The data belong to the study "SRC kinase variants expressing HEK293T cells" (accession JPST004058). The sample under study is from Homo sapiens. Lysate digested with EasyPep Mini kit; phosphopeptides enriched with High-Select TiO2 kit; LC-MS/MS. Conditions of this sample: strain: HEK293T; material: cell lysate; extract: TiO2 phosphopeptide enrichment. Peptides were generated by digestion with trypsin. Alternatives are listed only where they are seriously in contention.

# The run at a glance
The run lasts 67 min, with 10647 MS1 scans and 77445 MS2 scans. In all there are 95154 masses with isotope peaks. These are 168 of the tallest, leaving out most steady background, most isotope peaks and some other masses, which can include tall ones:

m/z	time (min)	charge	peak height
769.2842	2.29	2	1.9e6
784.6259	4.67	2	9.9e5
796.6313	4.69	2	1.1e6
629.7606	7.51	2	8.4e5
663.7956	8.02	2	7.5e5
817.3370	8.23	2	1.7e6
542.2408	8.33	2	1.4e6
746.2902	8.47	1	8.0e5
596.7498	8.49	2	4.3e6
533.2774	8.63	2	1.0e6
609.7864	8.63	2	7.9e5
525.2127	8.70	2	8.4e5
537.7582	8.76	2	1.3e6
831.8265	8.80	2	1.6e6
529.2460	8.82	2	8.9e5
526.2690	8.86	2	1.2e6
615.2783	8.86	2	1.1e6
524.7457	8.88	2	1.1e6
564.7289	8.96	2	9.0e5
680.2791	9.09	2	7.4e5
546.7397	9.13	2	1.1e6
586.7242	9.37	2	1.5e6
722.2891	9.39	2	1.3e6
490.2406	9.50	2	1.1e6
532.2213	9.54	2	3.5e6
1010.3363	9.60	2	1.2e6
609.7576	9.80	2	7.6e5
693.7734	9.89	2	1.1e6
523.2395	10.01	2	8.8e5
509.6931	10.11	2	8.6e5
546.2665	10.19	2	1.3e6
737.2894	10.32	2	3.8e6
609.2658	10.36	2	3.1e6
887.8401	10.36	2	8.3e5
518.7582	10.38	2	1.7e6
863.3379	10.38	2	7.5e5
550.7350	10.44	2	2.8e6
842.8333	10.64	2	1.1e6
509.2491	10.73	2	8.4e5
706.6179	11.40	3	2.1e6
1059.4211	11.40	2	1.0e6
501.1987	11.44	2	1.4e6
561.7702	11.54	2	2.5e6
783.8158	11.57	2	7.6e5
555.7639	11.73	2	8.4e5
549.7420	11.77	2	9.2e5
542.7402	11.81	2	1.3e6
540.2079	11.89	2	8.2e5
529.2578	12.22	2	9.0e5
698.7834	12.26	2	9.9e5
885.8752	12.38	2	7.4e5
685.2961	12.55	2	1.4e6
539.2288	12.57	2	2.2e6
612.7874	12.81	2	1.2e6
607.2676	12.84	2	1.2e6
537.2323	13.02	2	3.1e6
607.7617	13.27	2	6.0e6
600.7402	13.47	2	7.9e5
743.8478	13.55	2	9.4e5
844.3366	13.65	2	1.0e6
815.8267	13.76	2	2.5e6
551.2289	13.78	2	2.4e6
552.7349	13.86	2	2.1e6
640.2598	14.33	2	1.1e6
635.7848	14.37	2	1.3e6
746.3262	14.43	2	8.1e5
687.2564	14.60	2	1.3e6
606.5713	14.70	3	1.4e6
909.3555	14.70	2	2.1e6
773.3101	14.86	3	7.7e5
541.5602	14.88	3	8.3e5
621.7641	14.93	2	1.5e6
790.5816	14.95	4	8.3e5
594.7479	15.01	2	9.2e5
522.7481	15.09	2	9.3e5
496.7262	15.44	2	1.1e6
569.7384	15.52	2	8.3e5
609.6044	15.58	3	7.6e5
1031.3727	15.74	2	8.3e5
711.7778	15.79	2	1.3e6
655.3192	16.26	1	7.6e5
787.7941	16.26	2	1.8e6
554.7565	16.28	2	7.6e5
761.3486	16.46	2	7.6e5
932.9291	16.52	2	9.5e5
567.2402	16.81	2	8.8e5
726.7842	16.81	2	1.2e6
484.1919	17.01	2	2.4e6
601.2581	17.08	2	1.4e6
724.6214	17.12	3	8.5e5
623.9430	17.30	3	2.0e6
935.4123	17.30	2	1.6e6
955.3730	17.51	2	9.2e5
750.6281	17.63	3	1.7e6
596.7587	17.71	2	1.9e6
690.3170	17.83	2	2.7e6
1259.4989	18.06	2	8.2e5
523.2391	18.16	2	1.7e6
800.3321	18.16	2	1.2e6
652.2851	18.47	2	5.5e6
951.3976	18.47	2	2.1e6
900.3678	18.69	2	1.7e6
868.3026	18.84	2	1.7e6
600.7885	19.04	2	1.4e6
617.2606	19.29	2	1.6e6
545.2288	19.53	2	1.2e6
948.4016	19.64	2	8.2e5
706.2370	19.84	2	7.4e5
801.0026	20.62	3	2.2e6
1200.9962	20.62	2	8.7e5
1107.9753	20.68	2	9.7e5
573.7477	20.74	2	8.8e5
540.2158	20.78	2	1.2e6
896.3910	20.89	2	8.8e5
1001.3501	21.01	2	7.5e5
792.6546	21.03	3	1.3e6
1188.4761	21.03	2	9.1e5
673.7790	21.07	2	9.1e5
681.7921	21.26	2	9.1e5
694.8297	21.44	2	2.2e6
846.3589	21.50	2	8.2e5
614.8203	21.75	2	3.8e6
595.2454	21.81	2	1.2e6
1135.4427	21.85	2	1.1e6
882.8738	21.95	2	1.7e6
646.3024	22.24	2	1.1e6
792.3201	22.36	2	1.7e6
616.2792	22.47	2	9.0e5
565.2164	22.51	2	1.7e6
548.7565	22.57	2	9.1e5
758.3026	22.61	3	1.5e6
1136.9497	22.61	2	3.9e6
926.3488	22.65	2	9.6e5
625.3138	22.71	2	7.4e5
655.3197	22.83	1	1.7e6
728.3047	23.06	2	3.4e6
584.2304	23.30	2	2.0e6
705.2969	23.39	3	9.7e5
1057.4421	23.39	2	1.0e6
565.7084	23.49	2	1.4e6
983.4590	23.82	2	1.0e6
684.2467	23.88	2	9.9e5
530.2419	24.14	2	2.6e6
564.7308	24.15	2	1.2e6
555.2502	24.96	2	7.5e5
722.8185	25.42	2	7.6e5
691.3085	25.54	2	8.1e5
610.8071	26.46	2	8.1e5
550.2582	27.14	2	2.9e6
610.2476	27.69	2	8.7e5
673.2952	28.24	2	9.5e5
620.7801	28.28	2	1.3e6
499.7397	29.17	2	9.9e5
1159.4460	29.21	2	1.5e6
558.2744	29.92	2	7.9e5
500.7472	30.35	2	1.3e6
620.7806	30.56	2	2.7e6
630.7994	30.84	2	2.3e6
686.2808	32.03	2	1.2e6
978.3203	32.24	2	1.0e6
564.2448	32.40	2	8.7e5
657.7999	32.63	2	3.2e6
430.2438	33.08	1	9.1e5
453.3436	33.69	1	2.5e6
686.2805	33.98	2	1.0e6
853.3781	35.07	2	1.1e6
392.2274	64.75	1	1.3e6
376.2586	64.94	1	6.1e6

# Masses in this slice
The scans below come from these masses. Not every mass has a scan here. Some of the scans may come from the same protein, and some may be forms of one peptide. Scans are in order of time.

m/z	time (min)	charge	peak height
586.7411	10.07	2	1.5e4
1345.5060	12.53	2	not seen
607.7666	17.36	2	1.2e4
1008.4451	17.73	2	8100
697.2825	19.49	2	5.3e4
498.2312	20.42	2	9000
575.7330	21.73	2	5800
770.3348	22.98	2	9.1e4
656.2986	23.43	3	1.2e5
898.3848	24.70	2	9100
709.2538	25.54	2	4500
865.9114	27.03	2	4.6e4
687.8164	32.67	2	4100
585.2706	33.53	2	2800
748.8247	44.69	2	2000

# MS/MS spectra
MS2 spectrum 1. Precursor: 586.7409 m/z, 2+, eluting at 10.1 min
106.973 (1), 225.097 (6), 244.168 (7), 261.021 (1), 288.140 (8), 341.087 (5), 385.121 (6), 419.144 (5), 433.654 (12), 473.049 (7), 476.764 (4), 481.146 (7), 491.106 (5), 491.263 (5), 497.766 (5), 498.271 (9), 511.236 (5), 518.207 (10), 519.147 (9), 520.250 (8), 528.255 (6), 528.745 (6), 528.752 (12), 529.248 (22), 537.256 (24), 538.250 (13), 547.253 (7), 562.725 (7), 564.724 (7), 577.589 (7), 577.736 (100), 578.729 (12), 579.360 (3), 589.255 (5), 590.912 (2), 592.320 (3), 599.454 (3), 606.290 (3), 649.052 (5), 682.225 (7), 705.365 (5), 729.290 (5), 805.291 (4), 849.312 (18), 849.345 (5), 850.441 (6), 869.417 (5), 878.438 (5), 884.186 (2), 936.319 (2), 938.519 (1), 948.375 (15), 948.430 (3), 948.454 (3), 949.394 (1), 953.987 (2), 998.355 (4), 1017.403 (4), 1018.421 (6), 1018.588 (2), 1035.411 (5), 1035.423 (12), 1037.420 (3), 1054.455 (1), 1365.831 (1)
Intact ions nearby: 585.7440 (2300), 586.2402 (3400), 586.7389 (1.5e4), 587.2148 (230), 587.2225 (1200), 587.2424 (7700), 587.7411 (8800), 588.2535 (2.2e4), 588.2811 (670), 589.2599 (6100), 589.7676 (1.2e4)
Peptide: HSVY(+79.97)DTTNR (secure)
Fragment matches:
ion	m/z
precursor-H2O++	577.736
y6	849.312
y7	948.375
b7-H2O++	433.654
y8++	518.207
b5	682.225
b2	225.097
y8	1035.411
y4	491.263
y5-NH3	589.255
b8	998.355
y8-H2O	1017.403
y5	606.290

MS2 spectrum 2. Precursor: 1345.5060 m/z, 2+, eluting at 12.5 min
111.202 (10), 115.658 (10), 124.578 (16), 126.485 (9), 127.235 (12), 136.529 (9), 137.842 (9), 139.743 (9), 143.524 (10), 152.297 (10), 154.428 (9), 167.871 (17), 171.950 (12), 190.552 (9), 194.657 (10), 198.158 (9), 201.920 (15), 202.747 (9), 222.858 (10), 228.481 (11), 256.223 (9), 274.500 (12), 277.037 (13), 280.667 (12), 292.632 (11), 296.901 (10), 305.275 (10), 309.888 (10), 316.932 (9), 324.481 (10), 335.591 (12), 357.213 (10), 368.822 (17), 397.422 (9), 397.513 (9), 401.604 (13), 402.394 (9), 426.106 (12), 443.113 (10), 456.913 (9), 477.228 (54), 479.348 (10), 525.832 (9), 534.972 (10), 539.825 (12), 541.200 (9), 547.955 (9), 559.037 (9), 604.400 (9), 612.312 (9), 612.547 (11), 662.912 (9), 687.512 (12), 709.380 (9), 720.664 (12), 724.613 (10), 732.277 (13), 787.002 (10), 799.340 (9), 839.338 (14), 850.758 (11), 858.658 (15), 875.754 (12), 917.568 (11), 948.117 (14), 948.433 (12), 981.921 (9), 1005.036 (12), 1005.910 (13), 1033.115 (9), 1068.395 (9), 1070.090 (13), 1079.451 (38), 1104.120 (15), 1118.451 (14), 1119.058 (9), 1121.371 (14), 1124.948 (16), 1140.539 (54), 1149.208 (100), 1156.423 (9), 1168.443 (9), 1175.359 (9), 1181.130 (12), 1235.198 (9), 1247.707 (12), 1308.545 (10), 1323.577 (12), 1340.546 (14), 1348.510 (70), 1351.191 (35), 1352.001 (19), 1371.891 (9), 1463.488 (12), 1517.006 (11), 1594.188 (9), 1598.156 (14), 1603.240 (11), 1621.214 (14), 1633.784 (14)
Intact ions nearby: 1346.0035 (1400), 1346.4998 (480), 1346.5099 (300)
Peptide: no peptide assigned

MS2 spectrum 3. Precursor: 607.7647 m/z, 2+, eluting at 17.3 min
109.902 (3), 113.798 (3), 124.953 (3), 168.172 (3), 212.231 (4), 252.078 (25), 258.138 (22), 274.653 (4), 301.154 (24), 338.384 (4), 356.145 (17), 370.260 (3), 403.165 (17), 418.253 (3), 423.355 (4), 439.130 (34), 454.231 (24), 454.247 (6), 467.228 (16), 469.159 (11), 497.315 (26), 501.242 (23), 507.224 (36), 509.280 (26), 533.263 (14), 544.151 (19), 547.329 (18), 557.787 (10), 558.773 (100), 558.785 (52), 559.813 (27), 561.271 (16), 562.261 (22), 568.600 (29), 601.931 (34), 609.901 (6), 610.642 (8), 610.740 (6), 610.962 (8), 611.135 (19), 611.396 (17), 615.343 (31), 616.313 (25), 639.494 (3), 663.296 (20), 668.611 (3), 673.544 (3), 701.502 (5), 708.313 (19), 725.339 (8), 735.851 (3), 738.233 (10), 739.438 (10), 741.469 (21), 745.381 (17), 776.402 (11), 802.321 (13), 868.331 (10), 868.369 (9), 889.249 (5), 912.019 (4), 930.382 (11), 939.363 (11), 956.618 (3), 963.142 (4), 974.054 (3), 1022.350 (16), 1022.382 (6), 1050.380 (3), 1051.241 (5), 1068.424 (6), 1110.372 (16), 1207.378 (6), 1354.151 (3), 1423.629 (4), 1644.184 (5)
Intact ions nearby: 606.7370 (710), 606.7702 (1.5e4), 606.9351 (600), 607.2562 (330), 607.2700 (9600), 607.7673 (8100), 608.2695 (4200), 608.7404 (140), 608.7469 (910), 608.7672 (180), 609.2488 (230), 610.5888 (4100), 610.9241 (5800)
Peptide: RDS(+79.97)IGVC(+57.02)AEK (secure)
Fragment matches:
ion	m/z
precursor-H3PO4++	558.773
y4	507.224
b3	439.130
b6	708.313
b8	939.363
y7	776.402
b7	868.331
b4-H3PO4	454.247
b9	1068.424

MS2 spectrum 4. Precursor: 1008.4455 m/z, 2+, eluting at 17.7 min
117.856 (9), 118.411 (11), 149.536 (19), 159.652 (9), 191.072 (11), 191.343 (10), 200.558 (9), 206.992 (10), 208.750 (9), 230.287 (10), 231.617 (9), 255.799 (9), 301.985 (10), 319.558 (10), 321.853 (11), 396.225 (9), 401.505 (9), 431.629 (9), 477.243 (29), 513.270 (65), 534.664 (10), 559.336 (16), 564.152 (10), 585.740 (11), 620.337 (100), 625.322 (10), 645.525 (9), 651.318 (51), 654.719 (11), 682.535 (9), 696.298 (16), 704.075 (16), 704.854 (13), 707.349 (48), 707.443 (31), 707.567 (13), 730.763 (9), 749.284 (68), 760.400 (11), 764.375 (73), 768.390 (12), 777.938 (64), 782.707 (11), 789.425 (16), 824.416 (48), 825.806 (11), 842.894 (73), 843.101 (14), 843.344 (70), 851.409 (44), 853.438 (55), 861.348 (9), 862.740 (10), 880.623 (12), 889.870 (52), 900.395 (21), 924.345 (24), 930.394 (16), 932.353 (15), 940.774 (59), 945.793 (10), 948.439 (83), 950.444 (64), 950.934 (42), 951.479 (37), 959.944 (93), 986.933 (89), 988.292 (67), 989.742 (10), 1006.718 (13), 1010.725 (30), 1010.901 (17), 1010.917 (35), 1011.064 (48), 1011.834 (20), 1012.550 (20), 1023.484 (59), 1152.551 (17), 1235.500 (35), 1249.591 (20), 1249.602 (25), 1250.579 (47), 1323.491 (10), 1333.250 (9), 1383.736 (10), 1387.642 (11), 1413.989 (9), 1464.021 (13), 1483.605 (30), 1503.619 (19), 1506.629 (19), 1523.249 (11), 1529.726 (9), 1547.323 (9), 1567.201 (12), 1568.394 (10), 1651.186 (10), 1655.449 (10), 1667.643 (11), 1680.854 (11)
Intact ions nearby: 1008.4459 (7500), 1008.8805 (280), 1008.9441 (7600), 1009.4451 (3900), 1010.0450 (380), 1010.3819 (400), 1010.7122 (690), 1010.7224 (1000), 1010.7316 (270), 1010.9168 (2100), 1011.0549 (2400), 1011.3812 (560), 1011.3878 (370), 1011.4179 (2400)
Peptide: PTQSVS(+79.97)SPEATSGSTGSVEK (outside chance); else PTQSVSS(+79.97)PEATSGSTGSVEK (outside chance)
Fragment matches (first sequence):
ion	m/z
y6	620.337
y8	764.375
b7-H2O	749.284
b5	513.270
y11	1023.484
y7	707.349
y9	851.409
b12-NH3	1235.500
y18-H2O++	900.395
y13	1249.591
y15	1503.619
y12	1152.551

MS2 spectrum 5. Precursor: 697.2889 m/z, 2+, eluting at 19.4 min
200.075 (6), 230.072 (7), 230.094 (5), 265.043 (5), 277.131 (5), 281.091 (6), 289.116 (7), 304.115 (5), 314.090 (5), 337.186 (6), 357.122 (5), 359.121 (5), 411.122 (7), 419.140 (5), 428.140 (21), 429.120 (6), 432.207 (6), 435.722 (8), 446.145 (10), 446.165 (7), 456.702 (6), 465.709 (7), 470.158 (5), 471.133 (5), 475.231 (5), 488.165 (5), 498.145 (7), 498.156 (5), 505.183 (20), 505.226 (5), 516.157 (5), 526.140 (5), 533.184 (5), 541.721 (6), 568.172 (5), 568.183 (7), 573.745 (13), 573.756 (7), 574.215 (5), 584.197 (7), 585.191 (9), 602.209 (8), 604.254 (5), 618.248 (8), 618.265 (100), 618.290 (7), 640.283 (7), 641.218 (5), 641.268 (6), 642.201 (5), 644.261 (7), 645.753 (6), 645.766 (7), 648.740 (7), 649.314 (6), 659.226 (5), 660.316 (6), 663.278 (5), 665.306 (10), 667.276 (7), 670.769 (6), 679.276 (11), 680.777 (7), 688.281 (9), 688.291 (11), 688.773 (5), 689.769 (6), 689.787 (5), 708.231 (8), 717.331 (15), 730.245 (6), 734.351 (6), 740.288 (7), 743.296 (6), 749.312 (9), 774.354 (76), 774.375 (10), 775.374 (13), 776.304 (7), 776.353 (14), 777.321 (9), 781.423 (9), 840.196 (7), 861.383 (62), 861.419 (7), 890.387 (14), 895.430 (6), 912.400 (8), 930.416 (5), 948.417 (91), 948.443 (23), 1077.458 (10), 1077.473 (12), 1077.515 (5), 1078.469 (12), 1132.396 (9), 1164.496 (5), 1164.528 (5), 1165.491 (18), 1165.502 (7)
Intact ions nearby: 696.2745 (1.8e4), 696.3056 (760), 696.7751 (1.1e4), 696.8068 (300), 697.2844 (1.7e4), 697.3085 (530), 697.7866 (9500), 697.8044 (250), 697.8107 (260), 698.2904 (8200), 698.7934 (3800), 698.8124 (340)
Peptide: NDSESSGVLY(+79.97)SR (secure)
Fragment matches:
ion	m/z
y4	618.265
y8	948.417
y6	774.354
y7	861.383
b4-H2O	428.140
y3	505.183
y5	717.331
y10-H2O++	573.745
y9 M+1	1078.469
b4	446.145
y9	1077.458
precursor-H2O++	688.281
b6-H2O	602.209
y8-H2O++	465.709
a3	289.116
b8	776.304
y10 M+1	1165.502
b4-NH3	429.120
b7-H2O	659.226
precursor-NH3++	688.773
y8-H2O	930.416
y10	1164.496
DSES internal	419.140
b5-NH3	516.157
SES internal	304.115
LY(+79.97) internal	357.122
b5	533.184

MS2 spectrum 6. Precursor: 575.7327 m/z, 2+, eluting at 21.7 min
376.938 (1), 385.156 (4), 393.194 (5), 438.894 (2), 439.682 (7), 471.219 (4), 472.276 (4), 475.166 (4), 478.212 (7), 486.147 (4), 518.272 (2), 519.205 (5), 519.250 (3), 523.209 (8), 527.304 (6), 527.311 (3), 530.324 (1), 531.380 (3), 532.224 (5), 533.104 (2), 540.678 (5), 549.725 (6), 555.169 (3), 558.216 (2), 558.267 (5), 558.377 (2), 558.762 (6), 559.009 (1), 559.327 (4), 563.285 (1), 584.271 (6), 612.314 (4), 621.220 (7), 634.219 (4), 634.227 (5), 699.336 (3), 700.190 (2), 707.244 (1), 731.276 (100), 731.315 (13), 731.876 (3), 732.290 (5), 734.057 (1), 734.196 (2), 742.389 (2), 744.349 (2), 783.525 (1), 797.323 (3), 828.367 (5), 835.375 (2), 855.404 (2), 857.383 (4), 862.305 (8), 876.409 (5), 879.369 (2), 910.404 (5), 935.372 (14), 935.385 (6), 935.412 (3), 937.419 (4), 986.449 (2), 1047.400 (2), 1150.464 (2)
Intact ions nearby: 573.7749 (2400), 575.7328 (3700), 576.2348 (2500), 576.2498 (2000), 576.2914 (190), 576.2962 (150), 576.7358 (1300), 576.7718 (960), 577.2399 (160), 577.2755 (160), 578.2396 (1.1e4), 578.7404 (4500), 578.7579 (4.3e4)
Peptide: SQGFPDTY(+79.97)R (secure)
Fragment matches:
ion	m/z
y5	731.276
y7	935.372
y8-H2O++	523.209
y6++	439.682
y8++	532.224
y4	634.227
y3	519.205
precursor	1150.464

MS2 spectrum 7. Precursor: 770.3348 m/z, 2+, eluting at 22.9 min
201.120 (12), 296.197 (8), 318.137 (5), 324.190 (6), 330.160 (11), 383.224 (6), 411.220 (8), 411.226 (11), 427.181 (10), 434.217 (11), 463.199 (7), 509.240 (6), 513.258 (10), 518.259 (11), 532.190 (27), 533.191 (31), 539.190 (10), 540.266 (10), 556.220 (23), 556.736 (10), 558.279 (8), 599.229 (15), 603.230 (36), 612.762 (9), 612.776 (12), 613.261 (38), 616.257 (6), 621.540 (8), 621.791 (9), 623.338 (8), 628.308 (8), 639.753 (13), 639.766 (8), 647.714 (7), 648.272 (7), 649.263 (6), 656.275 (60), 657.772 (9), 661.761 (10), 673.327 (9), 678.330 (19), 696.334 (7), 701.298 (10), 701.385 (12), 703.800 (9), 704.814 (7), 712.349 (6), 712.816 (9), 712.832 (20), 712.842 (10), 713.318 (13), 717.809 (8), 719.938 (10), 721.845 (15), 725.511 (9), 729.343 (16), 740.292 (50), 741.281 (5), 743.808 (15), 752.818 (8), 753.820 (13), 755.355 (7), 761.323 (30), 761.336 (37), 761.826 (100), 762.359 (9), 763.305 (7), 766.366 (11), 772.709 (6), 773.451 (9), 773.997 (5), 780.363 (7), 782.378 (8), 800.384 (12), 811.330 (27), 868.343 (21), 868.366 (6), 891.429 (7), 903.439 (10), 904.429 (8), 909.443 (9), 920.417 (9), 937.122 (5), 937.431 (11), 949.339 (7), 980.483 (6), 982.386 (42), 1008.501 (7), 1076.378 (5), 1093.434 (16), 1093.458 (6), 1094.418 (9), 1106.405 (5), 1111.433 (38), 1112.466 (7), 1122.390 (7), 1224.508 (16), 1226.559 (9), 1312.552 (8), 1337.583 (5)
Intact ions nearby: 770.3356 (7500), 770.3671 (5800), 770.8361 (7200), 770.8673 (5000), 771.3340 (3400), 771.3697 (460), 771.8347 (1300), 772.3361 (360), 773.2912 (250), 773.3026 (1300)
Peptide: DLSLENGAHAY(+79.97)NR (secure)
Fragment matches:
ion	m/z
precursor-NH3++	761.826
y11++	656.275
y5	740.292
y8	982.386
y9	1111.433
y4	603.230
precursor-H2O++	761.323
y3	532.190
y6	811.330
y9++	556.220
y7	868.343
y10	1224.508
y9-H2O	1093.434
b7	729.343
y12++ M+1	713.318
b8	800.384
a2	201.120
b4-H2O	411.226
b9	937.431
b5-H2O	540.266
a9	909.443
y9-NH3	1094.418
y12++	712.816
b9-NH3	920.417
y12-H2O++	703.800
y10++	612.762
b5	558.279
b8-H2O	782.378

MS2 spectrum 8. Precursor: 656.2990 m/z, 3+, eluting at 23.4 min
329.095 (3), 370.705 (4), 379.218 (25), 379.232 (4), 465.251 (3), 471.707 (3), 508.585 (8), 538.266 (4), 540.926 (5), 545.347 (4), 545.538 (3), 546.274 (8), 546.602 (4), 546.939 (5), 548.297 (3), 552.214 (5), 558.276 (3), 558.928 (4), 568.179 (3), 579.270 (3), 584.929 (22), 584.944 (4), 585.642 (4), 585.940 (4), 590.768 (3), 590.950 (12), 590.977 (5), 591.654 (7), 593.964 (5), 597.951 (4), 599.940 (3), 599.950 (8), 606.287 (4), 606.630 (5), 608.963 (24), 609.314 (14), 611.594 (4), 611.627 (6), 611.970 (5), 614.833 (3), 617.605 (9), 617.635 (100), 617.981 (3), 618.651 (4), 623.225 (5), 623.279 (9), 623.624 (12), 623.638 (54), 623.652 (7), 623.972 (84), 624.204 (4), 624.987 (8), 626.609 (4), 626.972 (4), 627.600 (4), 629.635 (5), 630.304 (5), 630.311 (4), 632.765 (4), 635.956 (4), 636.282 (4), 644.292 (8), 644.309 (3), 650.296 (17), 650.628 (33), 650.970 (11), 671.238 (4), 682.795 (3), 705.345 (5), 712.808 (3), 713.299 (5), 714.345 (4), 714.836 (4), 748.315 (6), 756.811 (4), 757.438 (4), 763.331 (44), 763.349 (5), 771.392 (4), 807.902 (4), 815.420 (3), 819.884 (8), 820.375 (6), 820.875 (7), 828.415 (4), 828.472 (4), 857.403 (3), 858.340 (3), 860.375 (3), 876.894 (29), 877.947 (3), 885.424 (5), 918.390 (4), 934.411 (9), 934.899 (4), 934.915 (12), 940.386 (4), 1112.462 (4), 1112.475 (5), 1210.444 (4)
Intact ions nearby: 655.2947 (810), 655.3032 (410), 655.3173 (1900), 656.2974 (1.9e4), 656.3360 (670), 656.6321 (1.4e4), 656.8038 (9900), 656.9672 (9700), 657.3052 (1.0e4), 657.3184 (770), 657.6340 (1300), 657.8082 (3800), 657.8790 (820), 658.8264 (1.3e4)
Peptide: VDNLTY(+79.97)RTS(+79.97)PDTLRR (favoured); else VDNLTY(+79.97)RT(+79.97)SPDTLRR (outside chance)
Fragment matches (first sequence):
ion	m/z
precursor-H3PO4+++ M+1	623.972
precursor-H3PO4+++	623.638
y11++	763.331
precursor-NH3+++	650.628
y13++	876.894
y6++	379.218
y13+++	584.929
precursor-H2O+++	650.296
y14++ M+1	934.915
y14++	934.411
y14+++	623.279
y12++	819.884
y14-H3PO4++	885.424
b12-H3PO4++	713.299
b9-H3PO4	1112.475
y11-H3PO4++	714.345
y6-NH3++	370.705
b9	1210.444
y4	545.347
y6	757.438
y10++	712.808
b7++	471.707

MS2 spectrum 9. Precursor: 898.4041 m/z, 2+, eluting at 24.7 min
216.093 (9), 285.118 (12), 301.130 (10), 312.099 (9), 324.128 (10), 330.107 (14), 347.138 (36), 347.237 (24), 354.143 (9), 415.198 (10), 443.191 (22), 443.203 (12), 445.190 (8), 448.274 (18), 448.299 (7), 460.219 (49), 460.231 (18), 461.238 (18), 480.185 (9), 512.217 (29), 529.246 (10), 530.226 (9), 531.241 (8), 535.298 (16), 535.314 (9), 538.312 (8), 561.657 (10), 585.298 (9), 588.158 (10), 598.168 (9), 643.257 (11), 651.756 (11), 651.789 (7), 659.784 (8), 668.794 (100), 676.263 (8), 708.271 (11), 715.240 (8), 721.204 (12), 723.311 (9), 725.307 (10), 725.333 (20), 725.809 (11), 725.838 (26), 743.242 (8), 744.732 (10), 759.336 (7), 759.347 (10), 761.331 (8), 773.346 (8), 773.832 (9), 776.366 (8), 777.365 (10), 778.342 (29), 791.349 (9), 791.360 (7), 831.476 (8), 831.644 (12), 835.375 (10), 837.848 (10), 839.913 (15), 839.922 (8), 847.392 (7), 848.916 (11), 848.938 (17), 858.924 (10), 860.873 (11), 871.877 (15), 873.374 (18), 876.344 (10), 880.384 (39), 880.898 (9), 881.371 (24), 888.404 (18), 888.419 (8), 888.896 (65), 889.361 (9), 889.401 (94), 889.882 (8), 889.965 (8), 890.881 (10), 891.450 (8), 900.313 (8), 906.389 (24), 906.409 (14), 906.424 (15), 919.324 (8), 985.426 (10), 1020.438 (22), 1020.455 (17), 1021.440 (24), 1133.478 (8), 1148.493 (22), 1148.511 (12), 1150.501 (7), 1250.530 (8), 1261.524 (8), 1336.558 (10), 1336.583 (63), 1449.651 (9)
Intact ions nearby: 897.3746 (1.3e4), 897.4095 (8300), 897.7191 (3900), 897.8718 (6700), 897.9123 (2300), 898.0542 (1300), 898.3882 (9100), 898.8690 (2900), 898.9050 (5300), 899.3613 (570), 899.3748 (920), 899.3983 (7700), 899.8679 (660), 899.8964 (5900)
Peptide: QSMISTQNQY(+79.97)STLSK (secure)
Fragment matches:
ion	m/z
y11++	668.794
precursor-H2O++	889.401
y11	1336.583
b4	460.219
b3	347.138
y6	778.342
y12++ M+1	725.838
y8 M+1	1021.440
y7	906.389
y9	1148.493
b4-NH3	443.191
y8	1020.438
y12++	725.333
b8-NH3	873.374
y7-H2O	888.404
y4	448.274
b3-NH3	330.107
b5-H2O	529.246
y5	535.314
y12	1449.651
y7-NH3	889.361
b5-NH3	530.226
precursor-NH3++	889.882
b7	776.366
y7-NH3++	445.190
y11-H2O++	659.784
b7-NH3	759.336

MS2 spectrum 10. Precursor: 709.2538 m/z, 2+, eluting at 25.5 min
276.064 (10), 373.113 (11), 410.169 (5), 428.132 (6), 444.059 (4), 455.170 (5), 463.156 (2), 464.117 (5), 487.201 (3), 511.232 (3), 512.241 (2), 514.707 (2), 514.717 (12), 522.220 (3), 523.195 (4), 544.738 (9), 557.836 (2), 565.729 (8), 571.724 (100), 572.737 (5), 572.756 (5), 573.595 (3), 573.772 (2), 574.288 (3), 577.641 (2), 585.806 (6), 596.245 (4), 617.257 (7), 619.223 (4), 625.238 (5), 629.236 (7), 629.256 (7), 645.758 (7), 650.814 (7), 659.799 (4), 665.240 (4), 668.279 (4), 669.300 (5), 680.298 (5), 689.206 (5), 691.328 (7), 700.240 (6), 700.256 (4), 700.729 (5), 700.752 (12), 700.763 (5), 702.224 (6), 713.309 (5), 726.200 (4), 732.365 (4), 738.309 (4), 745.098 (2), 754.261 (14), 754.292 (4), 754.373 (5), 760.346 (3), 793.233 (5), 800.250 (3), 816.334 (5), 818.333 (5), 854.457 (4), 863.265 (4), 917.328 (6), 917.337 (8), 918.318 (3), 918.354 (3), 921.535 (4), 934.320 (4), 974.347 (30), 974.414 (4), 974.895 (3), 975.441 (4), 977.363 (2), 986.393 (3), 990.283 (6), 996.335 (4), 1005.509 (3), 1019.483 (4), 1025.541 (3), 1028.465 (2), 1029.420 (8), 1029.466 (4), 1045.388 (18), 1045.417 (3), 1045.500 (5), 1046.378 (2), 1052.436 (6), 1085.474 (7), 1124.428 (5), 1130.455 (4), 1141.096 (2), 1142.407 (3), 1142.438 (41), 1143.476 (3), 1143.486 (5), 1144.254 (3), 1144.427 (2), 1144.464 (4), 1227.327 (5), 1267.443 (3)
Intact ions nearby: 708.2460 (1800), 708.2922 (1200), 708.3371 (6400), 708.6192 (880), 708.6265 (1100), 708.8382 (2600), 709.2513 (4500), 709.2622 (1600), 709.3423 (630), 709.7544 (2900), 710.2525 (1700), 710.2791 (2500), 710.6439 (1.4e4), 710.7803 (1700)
Peptide: C(+57.02)DPAGYY(+79.97)C(+57.02)GFK (secure)
Fragment matches:
ion	m/z
y9++	571.724
y9	1142.438
y7	974.347
y8	1045.388
y5	754.261
b3	373.113
b2	276.064
y10++	629.236
y6	917.328
precursor-H2O++	700.240
precursor-NH3++	700.729
y8++	523.195
y4	511.232

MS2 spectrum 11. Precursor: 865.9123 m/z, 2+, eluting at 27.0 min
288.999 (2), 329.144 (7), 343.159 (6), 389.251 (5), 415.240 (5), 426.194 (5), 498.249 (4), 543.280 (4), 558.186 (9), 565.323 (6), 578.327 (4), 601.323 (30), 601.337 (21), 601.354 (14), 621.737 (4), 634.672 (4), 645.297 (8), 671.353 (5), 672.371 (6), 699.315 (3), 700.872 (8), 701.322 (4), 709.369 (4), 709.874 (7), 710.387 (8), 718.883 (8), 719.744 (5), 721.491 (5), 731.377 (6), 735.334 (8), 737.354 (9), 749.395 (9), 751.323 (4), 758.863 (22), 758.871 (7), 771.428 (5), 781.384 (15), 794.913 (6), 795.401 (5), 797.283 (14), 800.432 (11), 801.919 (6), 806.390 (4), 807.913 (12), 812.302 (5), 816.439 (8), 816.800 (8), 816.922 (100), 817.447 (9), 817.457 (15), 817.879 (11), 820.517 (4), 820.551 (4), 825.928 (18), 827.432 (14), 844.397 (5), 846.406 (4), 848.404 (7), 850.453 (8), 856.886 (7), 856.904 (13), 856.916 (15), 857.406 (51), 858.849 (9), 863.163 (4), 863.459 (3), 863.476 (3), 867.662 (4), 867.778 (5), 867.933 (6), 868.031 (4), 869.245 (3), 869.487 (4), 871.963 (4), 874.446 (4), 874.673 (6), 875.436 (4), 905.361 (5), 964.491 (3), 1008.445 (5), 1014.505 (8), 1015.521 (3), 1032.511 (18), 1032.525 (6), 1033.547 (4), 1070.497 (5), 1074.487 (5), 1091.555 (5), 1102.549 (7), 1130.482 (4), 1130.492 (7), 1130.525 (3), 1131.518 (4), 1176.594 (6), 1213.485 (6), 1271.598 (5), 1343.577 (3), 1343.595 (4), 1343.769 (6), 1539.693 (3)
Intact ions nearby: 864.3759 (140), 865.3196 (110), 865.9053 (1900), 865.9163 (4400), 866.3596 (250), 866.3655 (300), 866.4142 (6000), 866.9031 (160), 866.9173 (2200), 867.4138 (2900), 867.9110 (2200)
Peptide: VDNLTYRTS(+79.97)PDTLR (favoured); else VDNLT(+79.97)YRTSPDTLR (outside chance)
Fragment matches (first sequence):
ion	m/z
precursor-H3PO4++	816.922
precursor-NH3++	857.406
y12++	758.863
y5	601.337
b9-H3PO4	1032.511
precursor-H2O++	856.904
y10++	645.297
b9	1130.492
b3	329.144
y12-H3PO4++	709.874
DNL internal	343.159
y3	389.251
y10-H2O	1271.598
y7-H2O++	426.194
y8-NH3	1008.445
b5	543.280
b13-NH3	1539.693

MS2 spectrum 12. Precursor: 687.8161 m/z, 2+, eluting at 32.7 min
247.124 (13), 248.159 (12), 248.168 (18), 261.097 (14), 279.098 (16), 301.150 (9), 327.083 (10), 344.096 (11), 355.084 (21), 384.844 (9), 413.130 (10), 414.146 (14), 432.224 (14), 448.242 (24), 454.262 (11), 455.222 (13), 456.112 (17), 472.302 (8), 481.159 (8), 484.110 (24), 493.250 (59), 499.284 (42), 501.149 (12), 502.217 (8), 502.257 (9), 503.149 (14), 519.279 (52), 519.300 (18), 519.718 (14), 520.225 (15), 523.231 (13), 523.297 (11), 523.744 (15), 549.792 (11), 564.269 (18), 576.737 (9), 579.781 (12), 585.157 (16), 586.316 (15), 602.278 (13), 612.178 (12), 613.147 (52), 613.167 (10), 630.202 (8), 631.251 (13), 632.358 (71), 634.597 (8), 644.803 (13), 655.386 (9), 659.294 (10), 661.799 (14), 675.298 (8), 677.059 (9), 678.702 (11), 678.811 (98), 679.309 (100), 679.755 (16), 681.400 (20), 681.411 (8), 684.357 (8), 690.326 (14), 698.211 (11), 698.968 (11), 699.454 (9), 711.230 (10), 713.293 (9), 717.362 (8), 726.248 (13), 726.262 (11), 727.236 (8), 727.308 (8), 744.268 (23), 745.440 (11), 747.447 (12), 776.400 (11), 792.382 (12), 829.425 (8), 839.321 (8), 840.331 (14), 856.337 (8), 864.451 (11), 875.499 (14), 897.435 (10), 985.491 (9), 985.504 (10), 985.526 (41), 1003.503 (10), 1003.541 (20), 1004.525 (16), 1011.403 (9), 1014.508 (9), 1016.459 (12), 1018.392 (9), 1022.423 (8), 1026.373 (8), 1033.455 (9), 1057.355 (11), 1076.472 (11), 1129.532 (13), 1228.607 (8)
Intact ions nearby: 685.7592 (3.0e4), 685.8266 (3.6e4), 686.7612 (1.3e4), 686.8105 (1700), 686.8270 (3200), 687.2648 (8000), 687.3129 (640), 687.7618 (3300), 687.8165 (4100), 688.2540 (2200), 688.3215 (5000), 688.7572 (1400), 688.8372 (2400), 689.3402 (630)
Peptide: QY(+79.97)EELLAEATK (secure)
Fragment matches:
ion	m/z
precursor-NH3++	679.309
precursor-H2O++	678.811
y6	632.358
b4-NH3	613.147
y5	519.279
y9-H2O	985.526
y4	448.242
b3-NH3	484.110
y9	1003.541
b5-NH3	726.248
y2	248.159
b4-H2O	612.178
y7	745.440
a2	344.096
y5-NH3	502.257
b6	856.337
b6-NH3	839.321

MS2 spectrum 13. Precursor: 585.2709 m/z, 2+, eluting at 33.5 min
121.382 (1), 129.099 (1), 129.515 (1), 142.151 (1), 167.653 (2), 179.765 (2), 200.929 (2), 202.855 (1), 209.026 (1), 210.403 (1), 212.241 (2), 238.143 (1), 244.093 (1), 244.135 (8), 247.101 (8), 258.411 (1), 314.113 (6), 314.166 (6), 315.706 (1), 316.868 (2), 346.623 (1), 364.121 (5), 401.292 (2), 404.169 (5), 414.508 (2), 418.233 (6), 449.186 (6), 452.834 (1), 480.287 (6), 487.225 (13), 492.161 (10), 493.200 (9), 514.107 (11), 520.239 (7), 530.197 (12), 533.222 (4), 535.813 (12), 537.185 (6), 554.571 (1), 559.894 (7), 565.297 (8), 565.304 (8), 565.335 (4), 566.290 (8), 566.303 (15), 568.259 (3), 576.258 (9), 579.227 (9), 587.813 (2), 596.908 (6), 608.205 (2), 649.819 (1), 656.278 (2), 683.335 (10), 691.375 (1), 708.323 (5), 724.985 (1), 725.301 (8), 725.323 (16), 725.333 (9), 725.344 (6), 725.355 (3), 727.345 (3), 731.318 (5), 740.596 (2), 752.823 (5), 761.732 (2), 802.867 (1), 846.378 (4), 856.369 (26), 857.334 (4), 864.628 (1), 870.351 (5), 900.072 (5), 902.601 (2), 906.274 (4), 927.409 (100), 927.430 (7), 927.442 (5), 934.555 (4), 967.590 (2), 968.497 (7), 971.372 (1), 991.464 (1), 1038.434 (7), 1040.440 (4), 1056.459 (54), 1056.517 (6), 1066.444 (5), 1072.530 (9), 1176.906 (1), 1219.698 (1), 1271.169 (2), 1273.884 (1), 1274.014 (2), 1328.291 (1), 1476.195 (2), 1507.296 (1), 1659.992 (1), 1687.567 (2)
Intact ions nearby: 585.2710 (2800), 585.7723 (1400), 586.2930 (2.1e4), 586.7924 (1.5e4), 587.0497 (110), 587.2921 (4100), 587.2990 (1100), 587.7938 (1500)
Peptide: LEAMC(+57.02)FDGVK (secure)
Fragment matches:
ion	m/z
y8	927.409
y9	1056.459
y7	856.369
EAMC(+57.02) internal	492.161
y6	725.333
precursor-H2O++	576.258
y5	565.297
y9-H2O	1038.434
b3	314.166
y4	418.233

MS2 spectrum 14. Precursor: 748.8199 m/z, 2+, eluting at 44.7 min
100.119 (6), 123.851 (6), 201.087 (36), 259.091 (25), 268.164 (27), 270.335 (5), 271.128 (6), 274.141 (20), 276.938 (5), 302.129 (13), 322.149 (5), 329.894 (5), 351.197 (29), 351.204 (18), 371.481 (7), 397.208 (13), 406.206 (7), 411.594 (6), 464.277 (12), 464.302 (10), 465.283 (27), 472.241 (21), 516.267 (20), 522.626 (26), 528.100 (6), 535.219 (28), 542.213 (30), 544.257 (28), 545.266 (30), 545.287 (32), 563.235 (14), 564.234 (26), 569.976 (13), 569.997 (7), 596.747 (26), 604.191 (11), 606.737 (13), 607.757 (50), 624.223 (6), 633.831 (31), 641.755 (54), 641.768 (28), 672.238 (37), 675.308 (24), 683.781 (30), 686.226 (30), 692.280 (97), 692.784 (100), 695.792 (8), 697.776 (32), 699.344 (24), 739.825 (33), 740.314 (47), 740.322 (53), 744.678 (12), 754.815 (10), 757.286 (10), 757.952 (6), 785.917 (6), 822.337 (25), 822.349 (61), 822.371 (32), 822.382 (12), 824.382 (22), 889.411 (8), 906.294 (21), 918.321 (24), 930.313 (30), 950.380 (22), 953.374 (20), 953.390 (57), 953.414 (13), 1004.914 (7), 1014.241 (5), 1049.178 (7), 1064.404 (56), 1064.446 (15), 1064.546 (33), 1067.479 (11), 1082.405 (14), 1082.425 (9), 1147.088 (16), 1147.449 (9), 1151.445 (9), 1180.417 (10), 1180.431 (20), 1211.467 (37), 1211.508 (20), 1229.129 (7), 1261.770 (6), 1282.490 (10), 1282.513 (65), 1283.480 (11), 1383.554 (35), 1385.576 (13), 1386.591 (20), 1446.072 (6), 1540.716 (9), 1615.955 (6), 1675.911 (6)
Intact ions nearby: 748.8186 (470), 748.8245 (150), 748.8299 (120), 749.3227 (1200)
Peptide: ITAEEMY(+79.97)DIFGK (probable)
Fragment matches:
ion	m/z
y11++ M+1	692.784
y11++	692.280
y10	1282.513
y6	822.349
y7	953.390
y8-H2O	1064.404
y10++	641.755
precursor-H2O++ M+1	740.322
precursor-NH3++	740.314
y9	1211.467
y11	1383.554
precursor-H2O++	739.825
b5	544.257
b3-H2O	268.164
b7	918.321
b6	675.308
a5	516.267
y3	351.204
b4-H2O	397.208
y8	1082.425

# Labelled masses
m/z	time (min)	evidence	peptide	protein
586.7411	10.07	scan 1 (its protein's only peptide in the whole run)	HSVY(+79.97)DTTNR	DST (rests on one peptide)
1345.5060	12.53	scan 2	not assigned	-
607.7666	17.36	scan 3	RDS(+79.97)IGVC(+57.02)AEK	CRLF3
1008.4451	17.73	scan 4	PTQSVS(+79.97)SPEATSGSTGSVEK (only a guess)	NSD3, if the peptide is right
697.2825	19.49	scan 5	NDSESSGVLY(+79.97)SR	CRLF3
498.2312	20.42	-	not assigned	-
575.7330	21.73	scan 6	SQGFPDTY(+79.97)R	DNMT1
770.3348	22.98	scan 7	DLSLENGAHAY(+79.97)NR	DNMT1
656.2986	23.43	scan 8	VDNLTY(+79.97)RTS(+79.97)PDTLRR (site uncertain)	SRSF2
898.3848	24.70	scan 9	QSMISTQNQY(+79.97)STLSK	PKN2
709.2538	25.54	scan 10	C(+57.02)DPAGYY(+79.97)C(+57.02)GFK	PSMA6
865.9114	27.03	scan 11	VDNLTYRTS(+79.97)PDTLR (site uncertain)	SRSF2
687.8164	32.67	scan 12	QY(+79.97)EELLAEATK	NSD3
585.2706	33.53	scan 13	LEAMC(+57.02)FDGVK	EIF1AX
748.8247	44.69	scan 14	ITAEEMY(+79.97)DIFGK	SF3B6

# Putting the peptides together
- Scans 3 and 5: 2 peptides of Cytokine receptor-like factor 3 (CRLF3, Q8IUI8). These scans cover residues 296-307 and 330-339 of its 442 residues.
- Scans 6 and 7: 2 peptides of DNA (cytosine-5)-methyltransferase 1 (DNMT1, P26358). These scans cover residues 89-101 and 1556-1564 of its 1616 residues.
- Scans 8 and 11: 2 peptides of Serine/arginine-rich splicing factor 2 (SRSF2, Q01130). These scans cover residues 18-32 of its 221 residues.